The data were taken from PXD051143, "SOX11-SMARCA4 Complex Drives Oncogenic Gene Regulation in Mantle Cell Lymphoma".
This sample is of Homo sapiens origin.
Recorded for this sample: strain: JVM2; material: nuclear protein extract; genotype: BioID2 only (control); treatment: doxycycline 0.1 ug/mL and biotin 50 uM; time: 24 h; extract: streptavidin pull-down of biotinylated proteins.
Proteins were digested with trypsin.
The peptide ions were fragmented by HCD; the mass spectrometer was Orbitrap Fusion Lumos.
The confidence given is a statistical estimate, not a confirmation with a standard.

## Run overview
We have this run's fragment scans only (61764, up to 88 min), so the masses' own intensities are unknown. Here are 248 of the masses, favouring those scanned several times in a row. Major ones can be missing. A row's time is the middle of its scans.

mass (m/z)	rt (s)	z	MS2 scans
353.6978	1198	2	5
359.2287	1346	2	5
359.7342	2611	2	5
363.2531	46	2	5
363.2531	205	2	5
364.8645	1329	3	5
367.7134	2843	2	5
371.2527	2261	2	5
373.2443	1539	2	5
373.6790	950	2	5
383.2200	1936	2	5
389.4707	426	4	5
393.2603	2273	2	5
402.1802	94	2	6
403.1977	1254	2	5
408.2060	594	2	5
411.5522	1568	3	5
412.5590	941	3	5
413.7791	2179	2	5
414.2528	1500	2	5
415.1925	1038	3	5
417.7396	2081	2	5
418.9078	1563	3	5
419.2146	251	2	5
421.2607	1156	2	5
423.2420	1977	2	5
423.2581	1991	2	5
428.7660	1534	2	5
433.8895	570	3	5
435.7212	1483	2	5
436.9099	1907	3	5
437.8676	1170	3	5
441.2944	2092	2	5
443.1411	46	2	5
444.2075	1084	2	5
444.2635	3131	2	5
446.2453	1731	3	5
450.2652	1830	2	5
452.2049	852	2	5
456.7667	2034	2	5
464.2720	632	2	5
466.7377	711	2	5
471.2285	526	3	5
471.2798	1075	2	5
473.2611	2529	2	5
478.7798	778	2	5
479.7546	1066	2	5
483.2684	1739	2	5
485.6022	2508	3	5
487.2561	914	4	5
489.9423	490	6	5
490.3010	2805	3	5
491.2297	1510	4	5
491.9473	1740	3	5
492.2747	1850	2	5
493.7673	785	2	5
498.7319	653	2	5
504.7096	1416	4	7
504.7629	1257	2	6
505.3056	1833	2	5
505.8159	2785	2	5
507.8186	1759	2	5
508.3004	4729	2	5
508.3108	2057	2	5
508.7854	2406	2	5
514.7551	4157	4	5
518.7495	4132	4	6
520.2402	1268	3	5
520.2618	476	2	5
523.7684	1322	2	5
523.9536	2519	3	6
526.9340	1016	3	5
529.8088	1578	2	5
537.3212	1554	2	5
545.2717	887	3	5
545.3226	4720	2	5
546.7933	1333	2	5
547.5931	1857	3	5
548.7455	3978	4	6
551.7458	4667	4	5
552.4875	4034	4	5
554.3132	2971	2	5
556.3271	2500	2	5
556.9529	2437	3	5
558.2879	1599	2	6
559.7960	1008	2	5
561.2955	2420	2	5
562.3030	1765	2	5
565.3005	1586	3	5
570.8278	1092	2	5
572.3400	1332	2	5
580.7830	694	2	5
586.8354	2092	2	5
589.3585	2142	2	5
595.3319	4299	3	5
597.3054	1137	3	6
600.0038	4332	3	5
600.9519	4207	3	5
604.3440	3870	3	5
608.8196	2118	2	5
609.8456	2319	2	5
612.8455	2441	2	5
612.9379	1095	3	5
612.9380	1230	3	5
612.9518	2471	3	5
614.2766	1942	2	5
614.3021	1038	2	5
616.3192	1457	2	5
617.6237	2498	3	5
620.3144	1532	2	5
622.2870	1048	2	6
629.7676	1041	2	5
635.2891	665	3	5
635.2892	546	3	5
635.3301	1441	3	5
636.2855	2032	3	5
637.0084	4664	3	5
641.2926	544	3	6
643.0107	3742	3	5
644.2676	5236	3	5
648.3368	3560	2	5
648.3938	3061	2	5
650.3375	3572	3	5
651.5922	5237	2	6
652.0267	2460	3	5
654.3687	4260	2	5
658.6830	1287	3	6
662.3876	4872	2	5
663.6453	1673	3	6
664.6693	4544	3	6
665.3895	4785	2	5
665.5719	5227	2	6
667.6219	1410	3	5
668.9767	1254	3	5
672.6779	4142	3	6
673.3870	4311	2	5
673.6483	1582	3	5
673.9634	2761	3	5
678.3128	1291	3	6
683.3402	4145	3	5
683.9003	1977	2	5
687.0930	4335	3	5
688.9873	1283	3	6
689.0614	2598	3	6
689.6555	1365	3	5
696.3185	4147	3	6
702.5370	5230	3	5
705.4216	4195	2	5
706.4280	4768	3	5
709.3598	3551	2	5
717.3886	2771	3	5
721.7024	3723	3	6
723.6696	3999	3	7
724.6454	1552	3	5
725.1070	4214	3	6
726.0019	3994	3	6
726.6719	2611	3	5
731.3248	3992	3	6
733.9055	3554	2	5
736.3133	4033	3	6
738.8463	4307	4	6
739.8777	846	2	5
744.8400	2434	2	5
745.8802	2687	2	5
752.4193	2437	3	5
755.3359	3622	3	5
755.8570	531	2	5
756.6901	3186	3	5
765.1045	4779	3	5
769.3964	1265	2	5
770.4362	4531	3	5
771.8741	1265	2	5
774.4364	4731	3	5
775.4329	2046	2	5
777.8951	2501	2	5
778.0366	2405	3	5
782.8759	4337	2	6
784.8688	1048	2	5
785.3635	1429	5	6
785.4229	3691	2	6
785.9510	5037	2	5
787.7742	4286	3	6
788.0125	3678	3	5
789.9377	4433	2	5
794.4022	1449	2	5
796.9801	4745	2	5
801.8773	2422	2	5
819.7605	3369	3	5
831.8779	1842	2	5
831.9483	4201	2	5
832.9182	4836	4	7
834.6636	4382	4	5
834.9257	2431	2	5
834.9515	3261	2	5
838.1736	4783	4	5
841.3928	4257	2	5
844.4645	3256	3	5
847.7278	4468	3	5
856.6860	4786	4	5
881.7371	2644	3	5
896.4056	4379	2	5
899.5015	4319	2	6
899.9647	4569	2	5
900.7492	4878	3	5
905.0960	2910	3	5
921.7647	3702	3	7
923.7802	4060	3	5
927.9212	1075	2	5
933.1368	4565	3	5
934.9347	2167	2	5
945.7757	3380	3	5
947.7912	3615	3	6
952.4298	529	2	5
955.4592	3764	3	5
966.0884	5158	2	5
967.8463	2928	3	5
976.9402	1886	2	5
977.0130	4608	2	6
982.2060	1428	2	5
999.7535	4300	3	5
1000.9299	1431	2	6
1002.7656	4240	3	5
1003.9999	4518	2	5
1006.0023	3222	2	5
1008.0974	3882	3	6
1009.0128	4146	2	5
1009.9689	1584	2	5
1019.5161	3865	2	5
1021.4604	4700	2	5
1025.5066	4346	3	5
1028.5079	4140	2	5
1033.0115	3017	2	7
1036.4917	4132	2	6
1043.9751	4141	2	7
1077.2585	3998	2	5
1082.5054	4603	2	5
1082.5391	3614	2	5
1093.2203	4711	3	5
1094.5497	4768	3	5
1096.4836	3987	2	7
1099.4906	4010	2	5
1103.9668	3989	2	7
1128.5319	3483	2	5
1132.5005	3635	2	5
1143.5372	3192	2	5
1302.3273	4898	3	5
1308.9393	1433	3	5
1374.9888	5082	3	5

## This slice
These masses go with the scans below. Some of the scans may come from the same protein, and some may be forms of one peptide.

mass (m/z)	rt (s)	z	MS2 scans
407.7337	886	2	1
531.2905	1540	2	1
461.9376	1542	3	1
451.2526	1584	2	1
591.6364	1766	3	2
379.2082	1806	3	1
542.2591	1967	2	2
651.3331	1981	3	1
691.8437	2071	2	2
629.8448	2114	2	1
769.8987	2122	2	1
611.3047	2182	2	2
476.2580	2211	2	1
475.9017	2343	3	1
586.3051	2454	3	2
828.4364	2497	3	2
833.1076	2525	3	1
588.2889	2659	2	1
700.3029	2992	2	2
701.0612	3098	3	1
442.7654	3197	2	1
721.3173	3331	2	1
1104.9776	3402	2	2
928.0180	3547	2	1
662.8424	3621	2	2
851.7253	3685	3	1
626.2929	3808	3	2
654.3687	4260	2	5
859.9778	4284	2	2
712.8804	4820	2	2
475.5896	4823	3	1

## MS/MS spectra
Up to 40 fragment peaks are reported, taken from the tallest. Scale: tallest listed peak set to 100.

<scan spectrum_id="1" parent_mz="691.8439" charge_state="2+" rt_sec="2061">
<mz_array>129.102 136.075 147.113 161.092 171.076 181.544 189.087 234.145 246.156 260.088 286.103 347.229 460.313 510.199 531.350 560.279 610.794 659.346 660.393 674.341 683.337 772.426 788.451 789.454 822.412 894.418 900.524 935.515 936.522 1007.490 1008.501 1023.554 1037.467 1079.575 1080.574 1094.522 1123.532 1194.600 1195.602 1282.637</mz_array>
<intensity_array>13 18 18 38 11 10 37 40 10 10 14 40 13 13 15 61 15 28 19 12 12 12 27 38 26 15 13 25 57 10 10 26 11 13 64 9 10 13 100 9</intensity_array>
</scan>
Putative IDs: {"TSDGSFQEAIISK": "very strong, 99%"}
From: AT-rich interactive domain-containing protein 4A (ARID4A, P29374)
Ion assignments:
mz,ion
147.113,y1
234.145,y2
347.229,y3
460.313,y4
531.350,y5
660.393,y6
788.451,y7
935.515,y8
1079.575,y10
1194.600,y11
189.087,b2
129.102,y1-H2O
171.076,b2-H2O
286.103,b3-H2O
161.092,a2
260.088,internal SDG

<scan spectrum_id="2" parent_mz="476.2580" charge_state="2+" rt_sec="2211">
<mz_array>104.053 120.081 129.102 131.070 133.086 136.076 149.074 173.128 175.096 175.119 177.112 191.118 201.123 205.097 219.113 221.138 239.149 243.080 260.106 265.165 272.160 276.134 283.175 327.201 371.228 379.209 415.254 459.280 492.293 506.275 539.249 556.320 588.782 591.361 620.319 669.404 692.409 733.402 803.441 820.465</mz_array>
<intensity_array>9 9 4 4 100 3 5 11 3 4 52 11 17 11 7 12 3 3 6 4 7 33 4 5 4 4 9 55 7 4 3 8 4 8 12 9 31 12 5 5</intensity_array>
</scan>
Putative IDs: {"AFLNAIM(ox)R": "strong, 90%"}
From: Chromodomain-helicase-DNA-binding protein 4 (CHD4, Q14839) (or a close relative)
Ion assignments:
mz,ion
175.119,y1
506.275,y4
620.319,y5
733.402,y6
219.113,b2
556.320,y5-CH4SO
669.404,y6-CH4SO
191.118,a2
104.053,immonium M
120.081,immonium F

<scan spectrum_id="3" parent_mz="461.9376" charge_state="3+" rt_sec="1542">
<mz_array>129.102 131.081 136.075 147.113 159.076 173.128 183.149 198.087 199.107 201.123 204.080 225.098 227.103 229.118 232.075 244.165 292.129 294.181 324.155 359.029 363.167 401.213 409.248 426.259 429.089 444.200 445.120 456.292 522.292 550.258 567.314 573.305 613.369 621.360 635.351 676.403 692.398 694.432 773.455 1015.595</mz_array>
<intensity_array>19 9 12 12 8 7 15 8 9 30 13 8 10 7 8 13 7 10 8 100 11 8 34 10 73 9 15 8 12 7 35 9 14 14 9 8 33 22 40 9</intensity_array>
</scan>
Putative IDs: {"GTPINKPPVLGYK": "strong, 90%"}
From: AT-rich interactive domain-containing protein 4A (ARID4A, P29374)
Ion assignments:
mz,ion
147.113,y1
676.403,y6
773.455,y7
1015.595,y9
613.369,y11(2+)
409.248,y11(3+)
159.076,b2
129.102,y1-H2O
131.081,a2
136.075,immonium Y

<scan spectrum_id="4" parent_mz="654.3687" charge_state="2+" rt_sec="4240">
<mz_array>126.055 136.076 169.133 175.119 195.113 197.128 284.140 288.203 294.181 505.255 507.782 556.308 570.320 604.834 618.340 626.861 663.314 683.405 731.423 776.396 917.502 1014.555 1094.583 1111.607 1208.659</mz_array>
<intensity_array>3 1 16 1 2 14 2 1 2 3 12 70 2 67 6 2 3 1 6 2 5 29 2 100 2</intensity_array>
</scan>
Putative IDs: {"VPPPWLIAMQR": "very strong, 99%"}
From: Splicing factor 3B subunit 2 (SF3B2, Q13435)
Ion assignments:
mz,ion
175.119,y1
505.255,y4
618.340,y5
731.423,y6
917.502,y7
1014.555,y8
507.782,y8(2+)
1111.607,y9
556.308,y9(2+)
1208.659,y10
604.834,y10(2+)
197.128,b2
294.181,b3
1094.583,y9-NH3
169.133,a2
195.113,internal PP
284.140,internal PW

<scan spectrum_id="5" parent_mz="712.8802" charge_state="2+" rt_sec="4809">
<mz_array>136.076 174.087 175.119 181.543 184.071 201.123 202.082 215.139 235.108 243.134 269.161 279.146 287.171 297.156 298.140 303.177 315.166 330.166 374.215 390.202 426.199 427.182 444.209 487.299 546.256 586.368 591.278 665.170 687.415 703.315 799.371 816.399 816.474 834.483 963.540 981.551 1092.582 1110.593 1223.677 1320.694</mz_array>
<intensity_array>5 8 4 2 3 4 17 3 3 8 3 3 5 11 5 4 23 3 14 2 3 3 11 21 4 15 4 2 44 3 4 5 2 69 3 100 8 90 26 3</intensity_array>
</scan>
Putative IDs: {"NSLEFFTVLAQR": "very strong, 99%"}
From: Guanine nucleotide-binding protein-like 3 (GNL3, Q9BVP2)
Ion assignments:
mz,ion
175.119,y1
303.177,y2
374.215,y3
487.299,y4
586.368,y5
687.415,y6
834.483,y7
981.551,y8
1110.593,y9
1223.677,y10
202.082,b2
315.166,b3
444.209,b4
591.278,b5
816.474,y7-H2O
963.540,y8-H2O
1092.582,y9-H2O
184.071,b2-H2O
297.156,b3-H2O
298.140,b3-NH3
426.199,b4-H2O
427.182,b4-NH3
174.087,a2
287.171,a3
201.123,internal SL
215.139,internal LE-CO
243.134,internal LE
330.166,internal SLE
390.202,internal LEF

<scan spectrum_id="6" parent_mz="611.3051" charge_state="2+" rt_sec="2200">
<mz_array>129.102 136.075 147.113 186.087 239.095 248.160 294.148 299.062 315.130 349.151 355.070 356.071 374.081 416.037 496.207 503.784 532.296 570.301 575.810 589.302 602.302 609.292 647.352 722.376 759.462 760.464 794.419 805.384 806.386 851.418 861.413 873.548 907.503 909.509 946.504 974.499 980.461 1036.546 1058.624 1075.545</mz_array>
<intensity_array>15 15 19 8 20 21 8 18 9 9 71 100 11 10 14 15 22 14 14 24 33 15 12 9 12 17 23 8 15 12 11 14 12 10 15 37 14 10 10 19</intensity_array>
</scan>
Putative IDs: {"QLEELLSDM(ox)K": "very strong, 99%"}
From: Chromodomain-helicase-DNA-binding protein 4 (CHD4, Q14839) (or a close relative)
Ion assignments:
mz,ion
147.113,y1
294.148,y2
496.207,y4
609.292,y5
722.376,y6
851.418,y7
980.461,y8
129.102,y1-H2O
602.302,precursor-H2O(2+)

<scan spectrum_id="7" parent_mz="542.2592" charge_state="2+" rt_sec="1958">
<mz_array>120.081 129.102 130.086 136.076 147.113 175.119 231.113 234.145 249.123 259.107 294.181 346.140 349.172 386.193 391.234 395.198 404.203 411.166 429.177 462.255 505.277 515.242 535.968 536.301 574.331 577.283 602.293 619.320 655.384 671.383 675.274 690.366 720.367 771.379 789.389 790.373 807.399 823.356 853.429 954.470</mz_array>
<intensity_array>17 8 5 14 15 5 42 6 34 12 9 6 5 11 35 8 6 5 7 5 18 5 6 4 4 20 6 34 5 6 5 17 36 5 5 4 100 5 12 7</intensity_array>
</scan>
Putative IDs: {"EFSTNNPFK": "very strong, 99%"}
From: Chromodomain-helicase-DNA-binding protein 4 (CHD4, Q14839)
Ion assignments:
mz,ion
147.113,y1
294.181,y2
391.234,y3
505.277,y4
619.320,y5
720.367,y6
807.399,y7
404.203,y7(2+)
954.470,y8
129.102,y1-H2O
130.086,y1-NH3
602.293,y5-NH3
789.389,y7-H2O
790.373,y7-NH3
395.198,y7-H2O(2+)
259.107,b2-H2O
346.140,b3-H2O
675.274,b6-H2O
249.123,a2
120.081,immonium F

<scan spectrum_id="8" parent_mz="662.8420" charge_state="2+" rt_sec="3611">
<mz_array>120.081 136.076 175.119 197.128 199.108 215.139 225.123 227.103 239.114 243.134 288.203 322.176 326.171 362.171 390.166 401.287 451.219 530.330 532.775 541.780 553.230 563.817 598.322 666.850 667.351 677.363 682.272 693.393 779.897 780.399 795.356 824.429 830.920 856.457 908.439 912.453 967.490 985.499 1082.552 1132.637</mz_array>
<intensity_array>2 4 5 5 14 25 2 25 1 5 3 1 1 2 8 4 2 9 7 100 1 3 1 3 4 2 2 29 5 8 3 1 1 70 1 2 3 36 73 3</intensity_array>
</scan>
Putative IDs: {"ELPEYYELIR": "very strong, 99%"}
From: SWI/SNF-related matrix-associated actin-dependent regulator of chromatin subfamily A member 4 (SMARCA4, P51532) (or a close relative)
Ion assignments:
mz,ion
175.119,y1
288.203,y2
401.287,y3
530.330,y4
693.393,y5
856.457,y6
985.499,y7
1082.552,y8
541.780,y8(2+)
598.322,y9(2+)
243.134,b2
795.356,b6
967.490,y7-H2O
532.775,y8-H2O(2+)
225.123,b2-H2O
322.176,b3-H2O
451.219,b4-H2O
215.139,a2
199.108,internal PE-CO
227.103,internal PE
390.166,internal PEY
553.230,internal PEYY
682.272,internal PEYYE
136.076,immonium Y

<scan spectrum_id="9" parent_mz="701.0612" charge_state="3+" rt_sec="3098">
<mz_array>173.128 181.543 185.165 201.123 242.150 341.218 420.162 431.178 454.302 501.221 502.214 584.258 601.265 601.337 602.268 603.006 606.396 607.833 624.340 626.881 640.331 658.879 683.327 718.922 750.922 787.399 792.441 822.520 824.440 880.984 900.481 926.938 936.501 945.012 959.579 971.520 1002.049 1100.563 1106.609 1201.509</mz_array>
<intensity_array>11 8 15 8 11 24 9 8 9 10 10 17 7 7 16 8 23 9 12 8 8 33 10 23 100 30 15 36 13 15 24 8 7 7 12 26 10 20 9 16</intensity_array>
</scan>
Putative IDs: {"VIQLM(ox)PSPIM(ox)HPLILNPR": "strong, 90%"}
From: Transcription factor ETV6 (ETV6, P41212)
Ion assignments:
mz,ion
822.520,y7
959.579,y8
1106.609,y9
658.879,y11(2+)
750.922,y13(2+)
824.440,y14(2+)
880.984,y15(2+)
945.012,y16(2+)
341.218,b3
454.302,b4
601.337,b5
640.331,b11(2+)
626.881,y11-CH4SO(2+)
718.922,y13-CH4SO(2+)
792.441,y14-CH4SO(2+)
936.501,y16-NH3(2+)
185.165,a2
242.150,internal IQ

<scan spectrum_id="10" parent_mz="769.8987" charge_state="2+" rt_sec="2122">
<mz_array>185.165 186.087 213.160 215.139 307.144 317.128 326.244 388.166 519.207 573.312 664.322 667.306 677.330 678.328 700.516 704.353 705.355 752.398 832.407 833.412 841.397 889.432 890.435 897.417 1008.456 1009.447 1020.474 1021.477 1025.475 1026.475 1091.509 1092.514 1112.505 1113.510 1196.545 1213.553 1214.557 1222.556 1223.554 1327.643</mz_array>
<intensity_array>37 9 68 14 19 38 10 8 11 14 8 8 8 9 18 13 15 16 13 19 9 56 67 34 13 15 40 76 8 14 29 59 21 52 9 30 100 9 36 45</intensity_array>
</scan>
Putative IDs: {"VLITSQGYEQIC(cam)K": "very strong, 99%"}
From: Mediator of RNA polymerase II transcription subunit 17 (MED17, Q9NVC6)
Ion assignments:
mz,ion
307.144,y2
677.330,y5
897.417,y7
1025.475,y8
1112.505,y9
1213.553,y10
213.160,b2
326.244,b3
1008.456,y8-NH3
185.165,a2
Probable co-eluting peptide: MGQMAMGGAMGINNR, charge 2, m/z 769.84; its peaks: b3 317.128, b5 519.207, y5 573.312, y6 704.353, y8 832.407, y9 889.432, y10 1020.474, y11 1091.509, y12 1222.556

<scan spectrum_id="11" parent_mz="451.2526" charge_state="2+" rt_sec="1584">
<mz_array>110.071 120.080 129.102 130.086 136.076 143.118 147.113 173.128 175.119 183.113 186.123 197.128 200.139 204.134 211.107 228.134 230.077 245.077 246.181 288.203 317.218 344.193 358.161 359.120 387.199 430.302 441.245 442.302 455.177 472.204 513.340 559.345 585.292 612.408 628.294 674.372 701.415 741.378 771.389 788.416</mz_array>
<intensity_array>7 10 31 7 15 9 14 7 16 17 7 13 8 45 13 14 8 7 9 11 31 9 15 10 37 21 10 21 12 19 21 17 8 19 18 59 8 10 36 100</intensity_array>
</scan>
Putative IDs: {"LNDELLGK": "very strong, 99%"}
From: AT-rich interactive domain-containing protein 4A (ARID4A, P29374)
Ion assignments:
mz,ion
147.113,y1
204.134,y2
317.218,y3
430.302,y4
559.345,y5
674.372,y6
788.416,y7
228.134,b2
472.204,b4
585.292,b5
129.102,y1-H2O
130.086,y1-NH3
186.123,y2-H2O
771.389,y7-NH3
211.107,b2-NH3
455.177,b4-NH3
200.139,a2
230.077,internal ND
245.077,internal DE
358.161,internal DEL
359.120,internal NDE

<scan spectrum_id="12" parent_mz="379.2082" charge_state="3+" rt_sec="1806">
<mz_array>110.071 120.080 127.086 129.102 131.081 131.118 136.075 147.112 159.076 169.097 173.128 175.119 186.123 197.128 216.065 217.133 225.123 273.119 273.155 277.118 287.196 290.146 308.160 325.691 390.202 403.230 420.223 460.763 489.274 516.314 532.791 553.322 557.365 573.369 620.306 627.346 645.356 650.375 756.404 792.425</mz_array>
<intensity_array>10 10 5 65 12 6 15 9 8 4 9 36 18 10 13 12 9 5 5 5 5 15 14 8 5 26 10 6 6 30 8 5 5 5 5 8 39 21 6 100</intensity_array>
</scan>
Putative IDs: {"ASGKFELLDR": "very strong, 99%"}
From: SWI/SNF-related matrix-associated actin-dependent regulator of chromatin subfamily A member 4 (SMARCA4, P51532) (or a close relative)
Ion assignments:
mz,ion
175.119,y1
290.146,y2
403.230,y3
516.314,y4
645.356,y5
792.425,y6
460.763,y7(2+)
489.274,y8(2+)
532.791,y9(2+)
159.076,b2
620.306,b6
273.119,y2-NH3
627.346,y5-H2O
131.081,a2
186.123,internal GK
273.155,internal SGK
277.118,internal FE
390.202,internal FEL
420.223,internal SGKF
120.080,immonium F

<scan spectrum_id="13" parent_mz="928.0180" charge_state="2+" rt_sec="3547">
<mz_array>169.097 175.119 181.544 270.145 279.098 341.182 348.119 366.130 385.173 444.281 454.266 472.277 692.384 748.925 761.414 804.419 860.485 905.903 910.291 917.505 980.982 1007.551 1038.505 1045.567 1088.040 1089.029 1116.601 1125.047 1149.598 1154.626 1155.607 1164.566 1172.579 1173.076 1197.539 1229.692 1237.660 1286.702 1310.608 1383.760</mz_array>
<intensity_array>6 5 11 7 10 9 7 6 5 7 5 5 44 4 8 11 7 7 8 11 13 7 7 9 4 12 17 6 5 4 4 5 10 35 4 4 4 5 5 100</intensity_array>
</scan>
Putative IDs: {"LASSLPGLAQISNQASGLK": "strong, 90%"}
From: KAT8 regulatory NSL complex subunit 3 (KANSL3, Q9P2N6)
Ion assignments:
mz,ion
804.419,y8
917.505,y9
1045.567,y10
1116.601,y11
1229.692,y12
1286.702,y13
1383.760,y14
692.384,y14(2+)
748.925,y15(2+)
472.277,b5
341.182,b4-H2O
454.266,b5-H2O
444.281,a5

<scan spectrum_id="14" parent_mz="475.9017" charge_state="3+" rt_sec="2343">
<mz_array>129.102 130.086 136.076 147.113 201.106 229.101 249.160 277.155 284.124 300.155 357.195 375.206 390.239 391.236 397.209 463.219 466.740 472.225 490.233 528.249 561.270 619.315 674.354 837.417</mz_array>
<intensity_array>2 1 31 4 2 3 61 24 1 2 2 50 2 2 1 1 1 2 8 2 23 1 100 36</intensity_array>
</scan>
Against scan 7, this peptide measures about 342.18 Da heavier. Shared peaks include that scan's y1, y3 and y5.
Putative IDs: {"WREFSTNNPFK": "strong, 90%"}
From: Chromodomain-helicase-DNA-binding protein 4 (CHD4, Q14839)
Ion assignments:
mz,ion
147.113,y1
391.236,y3
619.315,y5
472.225,b3
129.102,y1-H2O
130.086,y1-NH3
277.155,y2-NH3
Probable co-eluting peptide: LYLADPMK, charge 2, m/z 475.75; its peaks: y3 375.206, b3 390.239, y4 490.233, y5 561.270, y6 674.354, y7 837.417

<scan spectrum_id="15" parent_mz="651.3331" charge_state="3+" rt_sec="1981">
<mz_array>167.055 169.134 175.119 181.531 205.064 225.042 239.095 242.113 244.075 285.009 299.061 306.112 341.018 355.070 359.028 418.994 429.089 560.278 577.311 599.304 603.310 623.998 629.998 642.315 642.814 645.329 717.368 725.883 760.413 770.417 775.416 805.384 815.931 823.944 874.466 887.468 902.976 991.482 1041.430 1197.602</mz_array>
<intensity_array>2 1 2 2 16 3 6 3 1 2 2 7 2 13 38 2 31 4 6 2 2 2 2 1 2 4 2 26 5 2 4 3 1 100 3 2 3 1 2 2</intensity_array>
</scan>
Putative IDs: {"M(ox)GTPVPRPPQDMGQIGVR": "strong, 90%"}
From: Splicing factor 3B subunit 2 (SF3B2, Q13435)
Ion assignments:
mz,ion
175.119,y1
760.413,y7
1197.602,y11
599.304,y11(2+)
725.883,y13(2+)
775.416,y14(2+)
823.944,y15(2+)
874.466,y16(2+)
902.976,y17(2+)
205.064,b2
306.112,b3
717.368,y13-NH3(2+)
242.113,b3-CH4SO
629.998,precursor-CH4SO(3+)
645.329,precursor-H2O(3+)

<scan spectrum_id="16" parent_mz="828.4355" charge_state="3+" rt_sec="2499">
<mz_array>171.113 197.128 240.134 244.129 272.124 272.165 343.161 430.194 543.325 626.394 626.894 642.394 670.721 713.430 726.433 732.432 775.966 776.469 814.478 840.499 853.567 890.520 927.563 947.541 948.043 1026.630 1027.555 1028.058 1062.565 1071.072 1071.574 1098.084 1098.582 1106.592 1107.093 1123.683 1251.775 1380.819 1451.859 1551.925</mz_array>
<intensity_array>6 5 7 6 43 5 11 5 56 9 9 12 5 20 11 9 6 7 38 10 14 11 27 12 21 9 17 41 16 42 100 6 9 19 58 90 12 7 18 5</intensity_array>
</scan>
Putative IDs: {"GDVASC(cam)NTQVAEKPVLTAVPGITR": "very strong, 99%"}
From: Zinc finger CCCH domain-containing protein 11A (ZC3H11A, O75152)
Ion assignments:
mz,ion
543.325,y5
272.165,y5(2+)
642.394,y6
713.430,y7
814.478,y8
927.563,y9
1026.630,y10
1123.683,y11
1251.775,y12
626.394,y12(2+)
1380.819,y13
1451.859,y14
726.433,y14(2+)
775.966,y15(2+)
890.520,y17(2+)
947.541,y18(2+)
1027.555,y19(2+)
1071.072,y20(2+)
1106.592,y21(2+)
272.124,b3
343.161,b4
430.194,b5
1062.565,y20-NH3(2+)
1098.084,y21-NH3(2+)
244.129,a3
171.113,internal VA
197.128,internal PV
626.894,y12(2+) M+1
776.469,y15(2+) M+1
948.043,y18(2+) M+1
1028.058,y19(2+) M+1
1071.574,y20(2+) M+1
1098.582,y21-NH3(2+) M+1

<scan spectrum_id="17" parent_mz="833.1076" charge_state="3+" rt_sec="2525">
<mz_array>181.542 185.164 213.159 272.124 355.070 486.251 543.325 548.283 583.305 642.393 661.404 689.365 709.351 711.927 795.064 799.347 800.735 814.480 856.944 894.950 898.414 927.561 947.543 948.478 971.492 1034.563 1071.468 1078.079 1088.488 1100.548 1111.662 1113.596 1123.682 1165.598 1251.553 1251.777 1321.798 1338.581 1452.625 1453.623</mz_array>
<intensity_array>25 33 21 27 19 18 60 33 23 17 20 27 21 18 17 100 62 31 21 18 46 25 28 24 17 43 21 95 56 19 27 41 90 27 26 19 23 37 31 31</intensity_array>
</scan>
Putative IDs: {"GDVASC(pam)NTQVAEKPVLTAVPGITR": "weak, 40%"}
From: Zinc finger CCCH domain-containing protein 11A (ZC3H11A, O75152), if the peptide is right
Ion assignments:
mz,ion
543.325,y5
642.393,y6
814.480,y8
927.561,y9
1123.682,y11
1251.777,y12
947.543,y18(2+)
1034.563,y19(2+)
1078.079,y20(2+)
1113.596,y21(2+)
272.124,b3

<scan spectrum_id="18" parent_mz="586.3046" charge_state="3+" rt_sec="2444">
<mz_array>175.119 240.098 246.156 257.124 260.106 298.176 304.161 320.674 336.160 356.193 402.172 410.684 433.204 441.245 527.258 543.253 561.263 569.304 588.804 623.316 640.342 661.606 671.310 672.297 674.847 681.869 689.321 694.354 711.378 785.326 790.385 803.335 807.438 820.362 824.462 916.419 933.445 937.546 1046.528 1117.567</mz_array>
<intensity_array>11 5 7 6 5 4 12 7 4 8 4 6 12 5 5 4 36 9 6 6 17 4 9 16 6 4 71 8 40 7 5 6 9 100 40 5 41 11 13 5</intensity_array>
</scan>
Putative IDs: {"LAQQQAALLMQQEER": "very strong, 99%"}
From: Splicing factor 3B subunit 2 (SF3B2, Q13435)
Ion assignments:
mz,ion
175.119,y1
304.161,y2
433.204,y3
561.263,y4
689.321,y5
820.362,y6
410.684,y6(2+)
933.445,y7
1046.528,y8
1117.567,y9
441.245,b4
569.304,b5
640.342,b6
711.378,b7
824.462,b8
937.546,b9
543.253,y4-H2O
671.310,y5-H2O
672.297,y5-NH3
336.160,y5-H2O(2+)
803.335,y6-NH3
402.172,y6-NH3(2+)
916.419,y7-NH3
623.316,b6-NH3
694.354,b7-NH3
807.438,b8-NH3
257.124,internal QQ
260.106,internal MQ

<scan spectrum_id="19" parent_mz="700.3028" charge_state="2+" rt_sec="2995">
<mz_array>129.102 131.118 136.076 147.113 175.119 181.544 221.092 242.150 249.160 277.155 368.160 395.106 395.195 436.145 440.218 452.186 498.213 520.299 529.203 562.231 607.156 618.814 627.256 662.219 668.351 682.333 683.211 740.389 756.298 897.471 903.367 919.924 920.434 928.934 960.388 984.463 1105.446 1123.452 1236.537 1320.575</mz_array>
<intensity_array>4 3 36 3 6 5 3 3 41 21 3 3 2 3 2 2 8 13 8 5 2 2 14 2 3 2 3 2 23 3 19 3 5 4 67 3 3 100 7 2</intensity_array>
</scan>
Putative IDs: {"YLYGFEEYC(cam)R": "very strong, 99%"}
From: AT-rich interactive domain-containing protein 4A (ARID4A, P29374) (or a close relative)
Ion assignments:
mz,ion
175.119,y1
498.213,y3
627.256,y4
756.298,y5
903.367,y6
452.186,y6(2+)
960.388,y7
1123.452,y8
562.231,y8(2+)
1236.537,y9
277.155,b2
440.218,b3
1105.446,y8-H2O
249.160,a2
221.092,internal YG
368.160,internal YGF
136.076,immonium Y

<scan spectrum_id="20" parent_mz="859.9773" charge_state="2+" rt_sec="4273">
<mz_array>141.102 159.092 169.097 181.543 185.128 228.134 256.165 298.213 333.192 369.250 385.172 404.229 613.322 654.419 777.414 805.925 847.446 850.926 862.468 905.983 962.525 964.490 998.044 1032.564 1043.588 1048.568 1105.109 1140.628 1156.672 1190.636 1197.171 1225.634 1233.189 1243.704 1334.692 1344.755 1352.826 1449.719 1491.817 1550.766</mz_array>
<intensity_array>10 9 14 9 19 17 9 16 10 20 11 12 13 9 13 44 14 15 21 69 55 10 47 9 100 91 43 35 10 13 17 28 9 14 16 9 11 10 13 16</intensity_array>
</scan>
Putative IDs: {"VQFTSLPGSLNPAFLK": "strong, 90%"}
From: Ubinuclein-1 (UBN1, Q9NPG3)
Ion assignments:
mz,ion
1043.588,y10
1156.672,y11
1243.704,y12
1344.755,y13
1491.817,y14
228.134,b2
Probable co-eluting peptide: IALALTAISLGTARPPPSMSAAGLAAR, charge 3, m/z 859.82; its peaks: b2 185.128, b3 298.213, b4 369.250, b7 654.419, y9 847.446, y13 1225.634, b14 1352.826

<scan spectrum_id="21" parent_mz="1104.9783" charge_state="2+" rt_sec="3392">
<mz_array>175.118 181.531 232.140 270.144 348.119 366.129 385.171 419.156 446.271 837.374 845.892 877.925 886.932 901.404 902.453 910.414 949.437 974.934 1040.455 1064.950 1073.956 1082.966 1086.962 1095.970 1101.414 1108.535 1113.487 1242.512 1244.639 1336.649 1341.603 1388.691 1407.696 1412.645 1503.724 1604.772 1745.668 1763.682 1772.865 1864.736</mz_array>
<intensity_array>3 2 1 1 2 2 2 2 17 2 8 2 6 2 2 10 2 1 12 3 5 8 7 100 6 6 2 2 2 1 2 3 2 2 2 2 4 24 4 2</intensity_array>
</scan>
Putative IDs: {"YGSWTEEC(cam)QEYSKDTLGR": "weak, 60%"}
From: Interleukin-5 receptor subunit alpha (IL5RA, Q01344), if the peptide is right
Ion assignments:
mz,ion
175.118,y1
232.140,y2
446.271,y4
1763.682,b14
1864.736,b15
1745.668,b14-H2O
1095.970,precursor-H2O(2+)

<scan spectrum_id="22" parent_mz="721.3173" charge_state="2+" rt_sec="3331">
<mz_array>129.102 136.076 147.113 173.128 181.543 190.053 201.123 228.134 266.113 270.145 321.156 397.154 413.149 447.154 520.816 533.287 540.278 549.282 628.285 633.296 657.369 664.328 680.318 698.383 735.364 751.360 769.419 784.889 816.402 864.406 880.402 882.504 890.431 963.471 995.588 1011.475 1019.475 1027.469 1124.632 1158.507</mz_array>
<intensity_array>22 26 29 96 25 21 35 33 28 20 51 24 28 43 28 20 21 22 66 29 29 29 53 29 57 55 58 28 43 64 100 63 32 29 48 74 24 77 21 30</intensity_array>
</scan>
Putative IDs: {"EGPMFEAMIM(ox)NR": "weak, 60%", "EGPMFEAM(ox)IMNR": "very weak, 20%", "EGPM(ox)FEAMIMNR": "very weak, 20%"}
Same sequence; the site is what is uncertain.
From: U2 snRNP-associated SURP motif-containing protein (U2SURP, O15042)
Ion assignments under the best match:
mz,ion
549.282,y4
680.318,y5
751.360,y6
880.402,y7
1027.469,y8
1158.507,y9
628.285,y10(2+)
816.402,y7-CH4SO
963.471,y8-CH4SO
266.113,b3-H2O
397.154,b4-H2O

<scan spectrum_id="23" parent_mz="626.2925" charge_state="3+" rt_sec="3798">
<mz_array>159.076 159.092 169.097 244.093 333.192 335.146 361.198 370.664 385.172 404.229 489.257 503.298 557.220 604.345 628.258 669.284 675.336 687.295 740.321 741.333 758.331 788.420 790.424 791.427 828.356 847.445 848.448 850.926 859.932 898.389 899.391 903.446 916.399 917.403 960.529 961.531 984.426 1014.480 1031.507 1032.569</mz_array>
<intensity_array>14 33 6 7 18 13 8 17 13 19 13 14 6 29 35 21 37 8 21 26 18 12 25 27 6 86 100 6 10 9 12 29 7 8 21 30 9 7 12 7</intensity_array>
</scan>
Putative IDs: {"LAEETEGPSDGESAAEKR picked at isotope +1": "weak, 60%"}
From: Ras-responsive element-binding protein 1 (RREB1, Q92766), if the peptide is right
Ion assignments:
mz,ion
503.298,y4

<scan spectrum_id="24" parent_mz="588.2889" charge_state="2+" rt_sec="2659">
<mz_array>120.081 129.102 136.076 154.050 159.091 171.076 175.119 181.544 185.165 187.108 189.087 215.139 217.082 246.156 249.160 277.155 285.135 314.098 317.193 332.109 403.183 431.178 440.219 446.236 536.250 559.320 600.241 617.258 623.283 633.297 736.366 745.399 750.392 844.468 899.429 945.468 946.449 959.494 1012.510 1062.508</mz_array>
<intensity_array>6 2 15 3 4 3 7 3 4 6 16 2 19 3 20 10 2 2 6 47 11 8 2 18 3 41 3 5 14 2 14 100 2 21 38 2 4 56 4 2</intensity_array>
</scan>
Putative IDs: {"SEDVWLEAAR": "very strong, 99%"}
From: Pre-mRNA-processing factor 6 (PRPF6, O94906)
Ion assignments:
mz,ion
175.119,y1
246.156,y2
317.193,y3
446.236,y4
559.320,y5
745.399,y6
844.468,y7
959.494,y8
217.082,b2
332.109,b3
431.178,b4
617.258,b5
314.098,b3-H2O
189.087,a2
403.183,a4
159.091,immonium W

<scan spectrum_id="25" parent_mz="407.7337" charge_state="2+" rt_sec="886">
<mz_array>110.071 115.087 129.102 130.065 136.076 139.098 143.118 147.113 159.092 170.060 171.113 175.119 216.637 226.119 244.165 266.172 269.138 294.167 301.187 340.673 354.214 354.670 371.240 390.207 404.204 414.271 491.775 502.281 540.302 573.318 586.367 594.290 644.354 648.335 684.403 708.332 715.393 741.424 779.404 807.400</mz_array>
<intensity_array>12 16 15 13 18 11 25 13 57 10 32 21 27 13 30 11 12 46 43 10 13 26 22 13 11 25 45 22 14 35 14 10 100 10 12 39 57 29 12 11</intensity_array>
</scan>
Putative IDs: {"VAAAMPVR": "very strong, 99%"}
From: SNW domain-containing protein 1 (SNW1, Q13573)
Ion assignments:
mz,ion
175.119,y1
371.240,y3
502.281,y4
573.318,y5
644.354,y6
715.393,y7
171.113,b2
354.214,y3-NH3
143.118,a2
Probable co-eluting peptide: RHWGGNVLGPK, charge 3, m/z 407.56; its peaks: y1 147.113, y2 244.165, b2 294.167, y3 301.187, y4 414.271, b5 594.290, y7 684.403, b6 708.332, y8 741.424, b7 807.400

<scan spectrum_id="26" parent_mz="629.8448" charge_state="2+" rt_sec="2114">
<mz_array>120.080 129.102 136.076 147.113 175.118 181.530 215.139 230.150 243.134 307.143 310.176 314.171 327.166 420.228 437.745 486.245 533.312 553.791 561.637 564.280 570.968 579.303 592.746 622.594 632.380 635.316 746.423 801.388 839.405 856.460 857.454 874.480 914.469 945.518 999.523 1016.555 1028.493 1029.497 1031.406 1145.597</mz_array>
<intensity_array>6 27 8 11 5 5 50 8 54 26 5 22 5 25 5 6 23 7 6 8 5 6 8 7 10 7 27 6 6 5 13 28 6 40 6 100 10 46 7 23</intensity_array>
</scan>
Putative IDs: {"LEAAQNVLLC(cam)K": "very strong, 99%"}
From: Mediator of RNA polymerase II transcription subunit 17 (MED17, Q9NVC6)
Ion assignments:
mz,ion
147.113,y1
307.143,y2
420.228,y3
533.312,y4
632.380,y5
746.423,y6
874.480,y7
437.745,y7(2+)
945.518,y8
1016.555,y9
1145.597,y10
243.134,b2
314.171,b3
129.102,y1-H2O
857.454,y7-NH3
999.523,y9-NH3
215.139,a2

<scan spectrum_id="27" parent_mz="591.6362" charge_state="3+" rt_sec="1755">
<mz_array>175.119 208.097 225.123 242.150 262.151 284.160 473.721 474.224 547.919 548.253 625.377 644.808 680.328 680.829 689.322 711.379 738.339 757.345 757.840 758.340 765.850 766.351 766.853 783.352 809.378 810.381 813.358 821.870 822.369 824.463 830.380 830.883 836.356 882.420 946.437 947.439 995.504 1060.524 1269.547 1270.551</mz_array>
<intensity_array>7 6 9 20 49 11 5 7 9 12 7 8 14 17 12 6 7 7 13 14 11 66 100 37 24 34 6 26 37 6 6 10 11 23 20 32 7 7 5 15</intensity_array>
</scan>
Against scan 18, the neutral mass is about 15.99 Da heavier. The peaks in common include scan 18's b7, b8, y1 and y5. Moved by the same mass: that scan's y6 to 836.356.
Putative IDs: {"LAQQQAALLM(ox)QQEER": "strong, 85%"}
From: Splicing factor 3B subunit 2 (SF3B2, Q13435)
Ion assignments:
mz,ion
175.119,y1
689.322,y5
836.356,y6
711.379,b7
824.463,b8

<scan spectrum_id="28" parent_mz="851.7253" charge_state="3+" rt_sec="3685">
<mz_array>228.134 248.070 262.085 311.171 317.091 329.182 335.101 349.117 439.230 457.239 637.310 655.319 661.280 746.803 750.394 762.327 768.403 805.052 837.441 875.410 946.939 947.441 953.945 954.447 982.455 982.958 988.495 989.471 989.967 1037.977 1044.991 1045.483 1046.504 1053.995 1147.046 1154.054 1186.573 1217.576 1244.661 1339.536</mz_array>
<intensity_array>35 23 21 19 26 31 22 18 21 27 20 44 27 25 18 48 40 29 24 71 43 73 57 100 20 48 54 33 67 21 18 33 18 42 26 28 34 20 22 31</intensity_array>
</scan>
Putative IDs: {"C(cam)SSLQAPIMLLSGHEGEVYC(pam)C(cam)K": "very weak, 35%"}
From: U5 small nuclear ribonucleoprotein 40 kDa protein (SNRNP40, Q96DI7), if the peptide is right
Ion assignments:
mz,ion
1339.536,y11
953.945,y16(2+)
989.471,y17(2+)
248.070,b2
335.101,b3
317.091,b3-H2O
946.939,b18-NH3(2+)
311.171,internal SLQ-H2O
329.182,internal SLQ
947.441,b18-NH3(2+) M+1
954.447,y16(2+) M+1
989.967,y17(2+) M+1

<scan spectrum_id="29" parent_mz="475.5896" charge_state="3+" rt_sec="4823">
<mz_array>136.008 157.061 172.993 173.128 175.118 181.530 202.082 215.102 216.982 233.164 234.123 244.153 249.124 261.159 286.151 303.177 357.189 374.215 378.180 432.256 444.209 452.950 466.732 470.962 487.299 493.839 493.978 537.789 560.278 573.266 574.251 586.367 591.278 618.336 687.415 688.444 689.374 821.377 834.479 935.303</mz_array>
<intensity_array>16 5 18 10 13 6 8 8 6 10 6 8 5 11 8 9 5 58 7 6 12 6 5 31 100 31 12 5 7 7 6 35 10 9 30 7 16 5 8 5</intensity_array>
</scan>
Same neutral mass as scan 5, in a different charge state and at about the same time. Shared peaks include scan 5's b5, y1, y2, y3, y4, y5, y6 and y7.
Putative IDs: {"NSLEFFTVLAQR": "very strong, 99%"}
From: Guanine nucleotide-binding protein-like 3 (GNL3, Q9BVP2)
Ion assignments:
mz,ion
175.118,y1
303.177,y2
374.215,y3
487.299,y4
244.153,y4(2+)
586.367,y5
687.415,y6
834.479,y7
202.082,b2
444.209,b4
591.278,b5
286.151,y2-NH3
357.189,y3-NH3
573.266,b5-H2O
574.251,b5-NH3
821.377,b7-H2O
249.124,internal FT

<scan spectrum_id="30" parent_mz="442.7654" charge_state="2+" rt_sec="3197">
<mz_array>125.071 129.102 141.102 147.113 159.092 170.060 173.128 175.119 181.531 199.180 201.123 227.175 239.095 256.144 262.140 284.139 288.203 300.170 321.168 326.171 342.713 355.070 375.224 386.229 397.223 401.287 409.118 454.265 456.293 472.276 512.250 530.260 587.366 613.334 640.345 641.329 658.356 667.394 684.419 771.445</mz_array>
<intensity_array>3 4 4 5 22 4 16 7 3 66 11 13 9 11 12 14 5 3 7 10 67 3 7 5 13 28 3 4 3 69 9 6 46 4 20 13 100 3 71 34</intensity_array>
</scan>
Putative IDs: {"IIWPLDK": "very strong, 99%"}
From: AT-rich interactive domain-containing protein 4A (ARID4A, P29374)
Ion assignments:
mz,ion
147.113,y1
262.140,y2
375.224,y3
472.276,y4
658.356,y5
771.445,y6
227.175,b2
129.102,y1-H2O
454.265,y4-H2O
640.345,y5-H2O
641.329,y5-NH3
321.168,y5-NH3(2+)
199.180,a2
256.144,internal WP-CO
284.139,internal WP
300.170,internal IW
326.171,internal PLD
397.223,internal IWP
512.250,internal WPLD
159.092,immonium W

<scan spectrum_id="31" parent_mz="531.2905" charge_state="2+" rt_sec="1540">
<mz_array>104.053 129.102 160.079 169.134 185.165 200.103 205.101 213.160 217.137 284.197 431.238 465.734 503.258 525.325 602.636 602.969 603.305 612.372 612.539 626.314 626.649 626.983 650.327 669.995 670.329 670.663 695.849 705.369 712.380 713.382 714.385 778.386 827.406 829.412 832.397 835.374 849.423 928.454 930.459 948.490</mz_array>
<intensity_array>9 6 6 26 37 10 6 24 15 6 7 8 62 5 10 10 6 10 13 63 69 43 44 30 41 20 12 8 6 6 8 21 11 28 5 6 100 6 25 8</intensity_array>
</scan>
Putative IDs: {"LVAQFPSSGR": "very strong, 99%"}
From: Cleavage stimulation factor subunit 3 (CSTF3, Q12996)
Ion assignments:
mz,ion
503.258,y5
650.327,y6
778.386,y7
849.423,y8
948.490,y9
213.160,b2
284.197,b3
832.397,y8-NH3
185.165,a2

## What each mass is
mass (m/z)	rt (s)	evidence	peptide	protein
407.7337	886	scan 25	VAAAMPVR	SNW1
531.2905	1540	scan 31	LVAQFPSSGR	CSTF3
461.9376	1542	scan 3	GTPINKPPVLGYK	ARID4A
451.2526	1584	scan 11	LNDELLGK	ARID4A
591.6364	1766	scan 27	LAQQQAALLM(ox)QQEER	SF3B2
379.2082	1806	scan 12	ASGKFELLDR	SMARCA4 (or a close relative)
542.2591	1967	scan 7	EFSTNNPFK	CHD4
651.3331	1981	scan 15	M(ox)GTPVPRPPQDMGQIGVR	SF3B2
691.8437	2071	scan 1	TSDGSFQEAIISK	ARID4A
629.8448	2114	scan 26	LEAAQNVLLC(cam)K	MED17
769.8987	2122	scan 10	VLITSQGYEQIC(cam)K	MED17
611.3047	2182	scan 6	QLEELLSDM(ox)K	CHD4 (or a close relative)
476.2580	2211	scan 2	AFLNAIM(ox)R	CHD4 (or a close relative)
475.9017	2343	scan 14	WREFSTNNPFK	CHD4
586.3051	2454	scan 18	LAQQQAALLMQQEER	SF3B2
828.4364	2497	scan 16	GDVASC(cam)NTQVAEKPVLTAVPGITR	ZC3H11A
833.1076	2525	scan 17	GDVASC(pam)NTQVAEKPVLTAVPGITR (only a guess)	ZC3H11A, if the peptide is right
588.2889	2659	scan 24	SEDVWLEAAR	PRPF6
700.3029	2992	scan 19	YLYGFEEYC(cam)R	ARID4A (or a close relative)
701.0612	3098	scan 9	VIQLM(ox)PSPIM(ox)HPLILNPR	ETV6
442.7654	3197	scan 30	IIWPLDK	ARID4A
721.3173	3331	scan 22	EGPMFEAMIM(ox)NR (site uncertain)	U2SURP
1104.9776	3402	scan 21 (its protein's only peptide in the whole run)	YGSWTEEC(cam)QEYSKDTLGR (uncertain)	IL5RA, if the peptide is right (rests on one peptide)
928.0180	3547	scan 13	LASSLPGLAQISNQASGLK	KANSL3
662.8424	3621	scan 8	ELPEYYELIR	SMARCA4 (or a close relative)
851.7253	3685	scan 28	C(cam)SSLQAPIMLLSGHEGEVYC(pam)C(cam)K (only a guess)	SNRNP40, if the peptide is right
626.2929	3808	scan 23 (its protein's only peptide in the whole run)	LAEETEGPSDGESAAEKR picked at isotope +1 (uncertain)	RREB1, if the peptide is right (rests on one peptide)
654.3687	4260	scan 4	VPPPWLIAMQR	SF3B2
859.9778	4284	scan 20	VQFTSLPGSLNPAFLK	UBN1
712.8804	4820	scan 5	NSLEFFTVLAQR	GNL3
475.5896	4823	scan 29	NSLEFFTVLAQR	GNL3

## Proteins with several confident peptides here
- Scans 1, 3, 11, 19 and 30: 5 peptides of AT-rich interactive domain-containing protein 4A (ARID4A, P29374). These scans cover residues 70-82, 170-177, 327-339, 392-401 and 628-634 of its 1257 residues. 1 of the peptides could also come from a close relative.
- Scans 2, 6, 7 and 14: 4 peptides of Chromodomain-helicase-DNA-binding protein 4 (CHD4, Q14839). These scans cover residues 209-219, 1423-1430 and 1856-1865 of its 1912 residues. 2 of the peptides could also come from a close relative.
- Scans 4, 15, 18 and 27: 3 peptides of Splicing factor 3B subunit 2 (SF3B2, Q13435). These scans cover residues 149-163, 199-216 and 628-638 of its 895 residues.
- Scans 8 and 12: 2 peptides of SWI/SNF-related matrix-associated actin-dependent regulator of chromatin subfamily A member 4 (SMARCA4, P51532). These scans cover residues 1078-1087 and 1493-1502 of its 1647 residues. Each could also come from a close relative.
- Scans 10 and 26: 2 peptides of Mediator of RNA polymerase II transcription subunit 17 (MED17, Q9NVC6). These scans cover residues 295-305 and 477-489 of its 651 residues.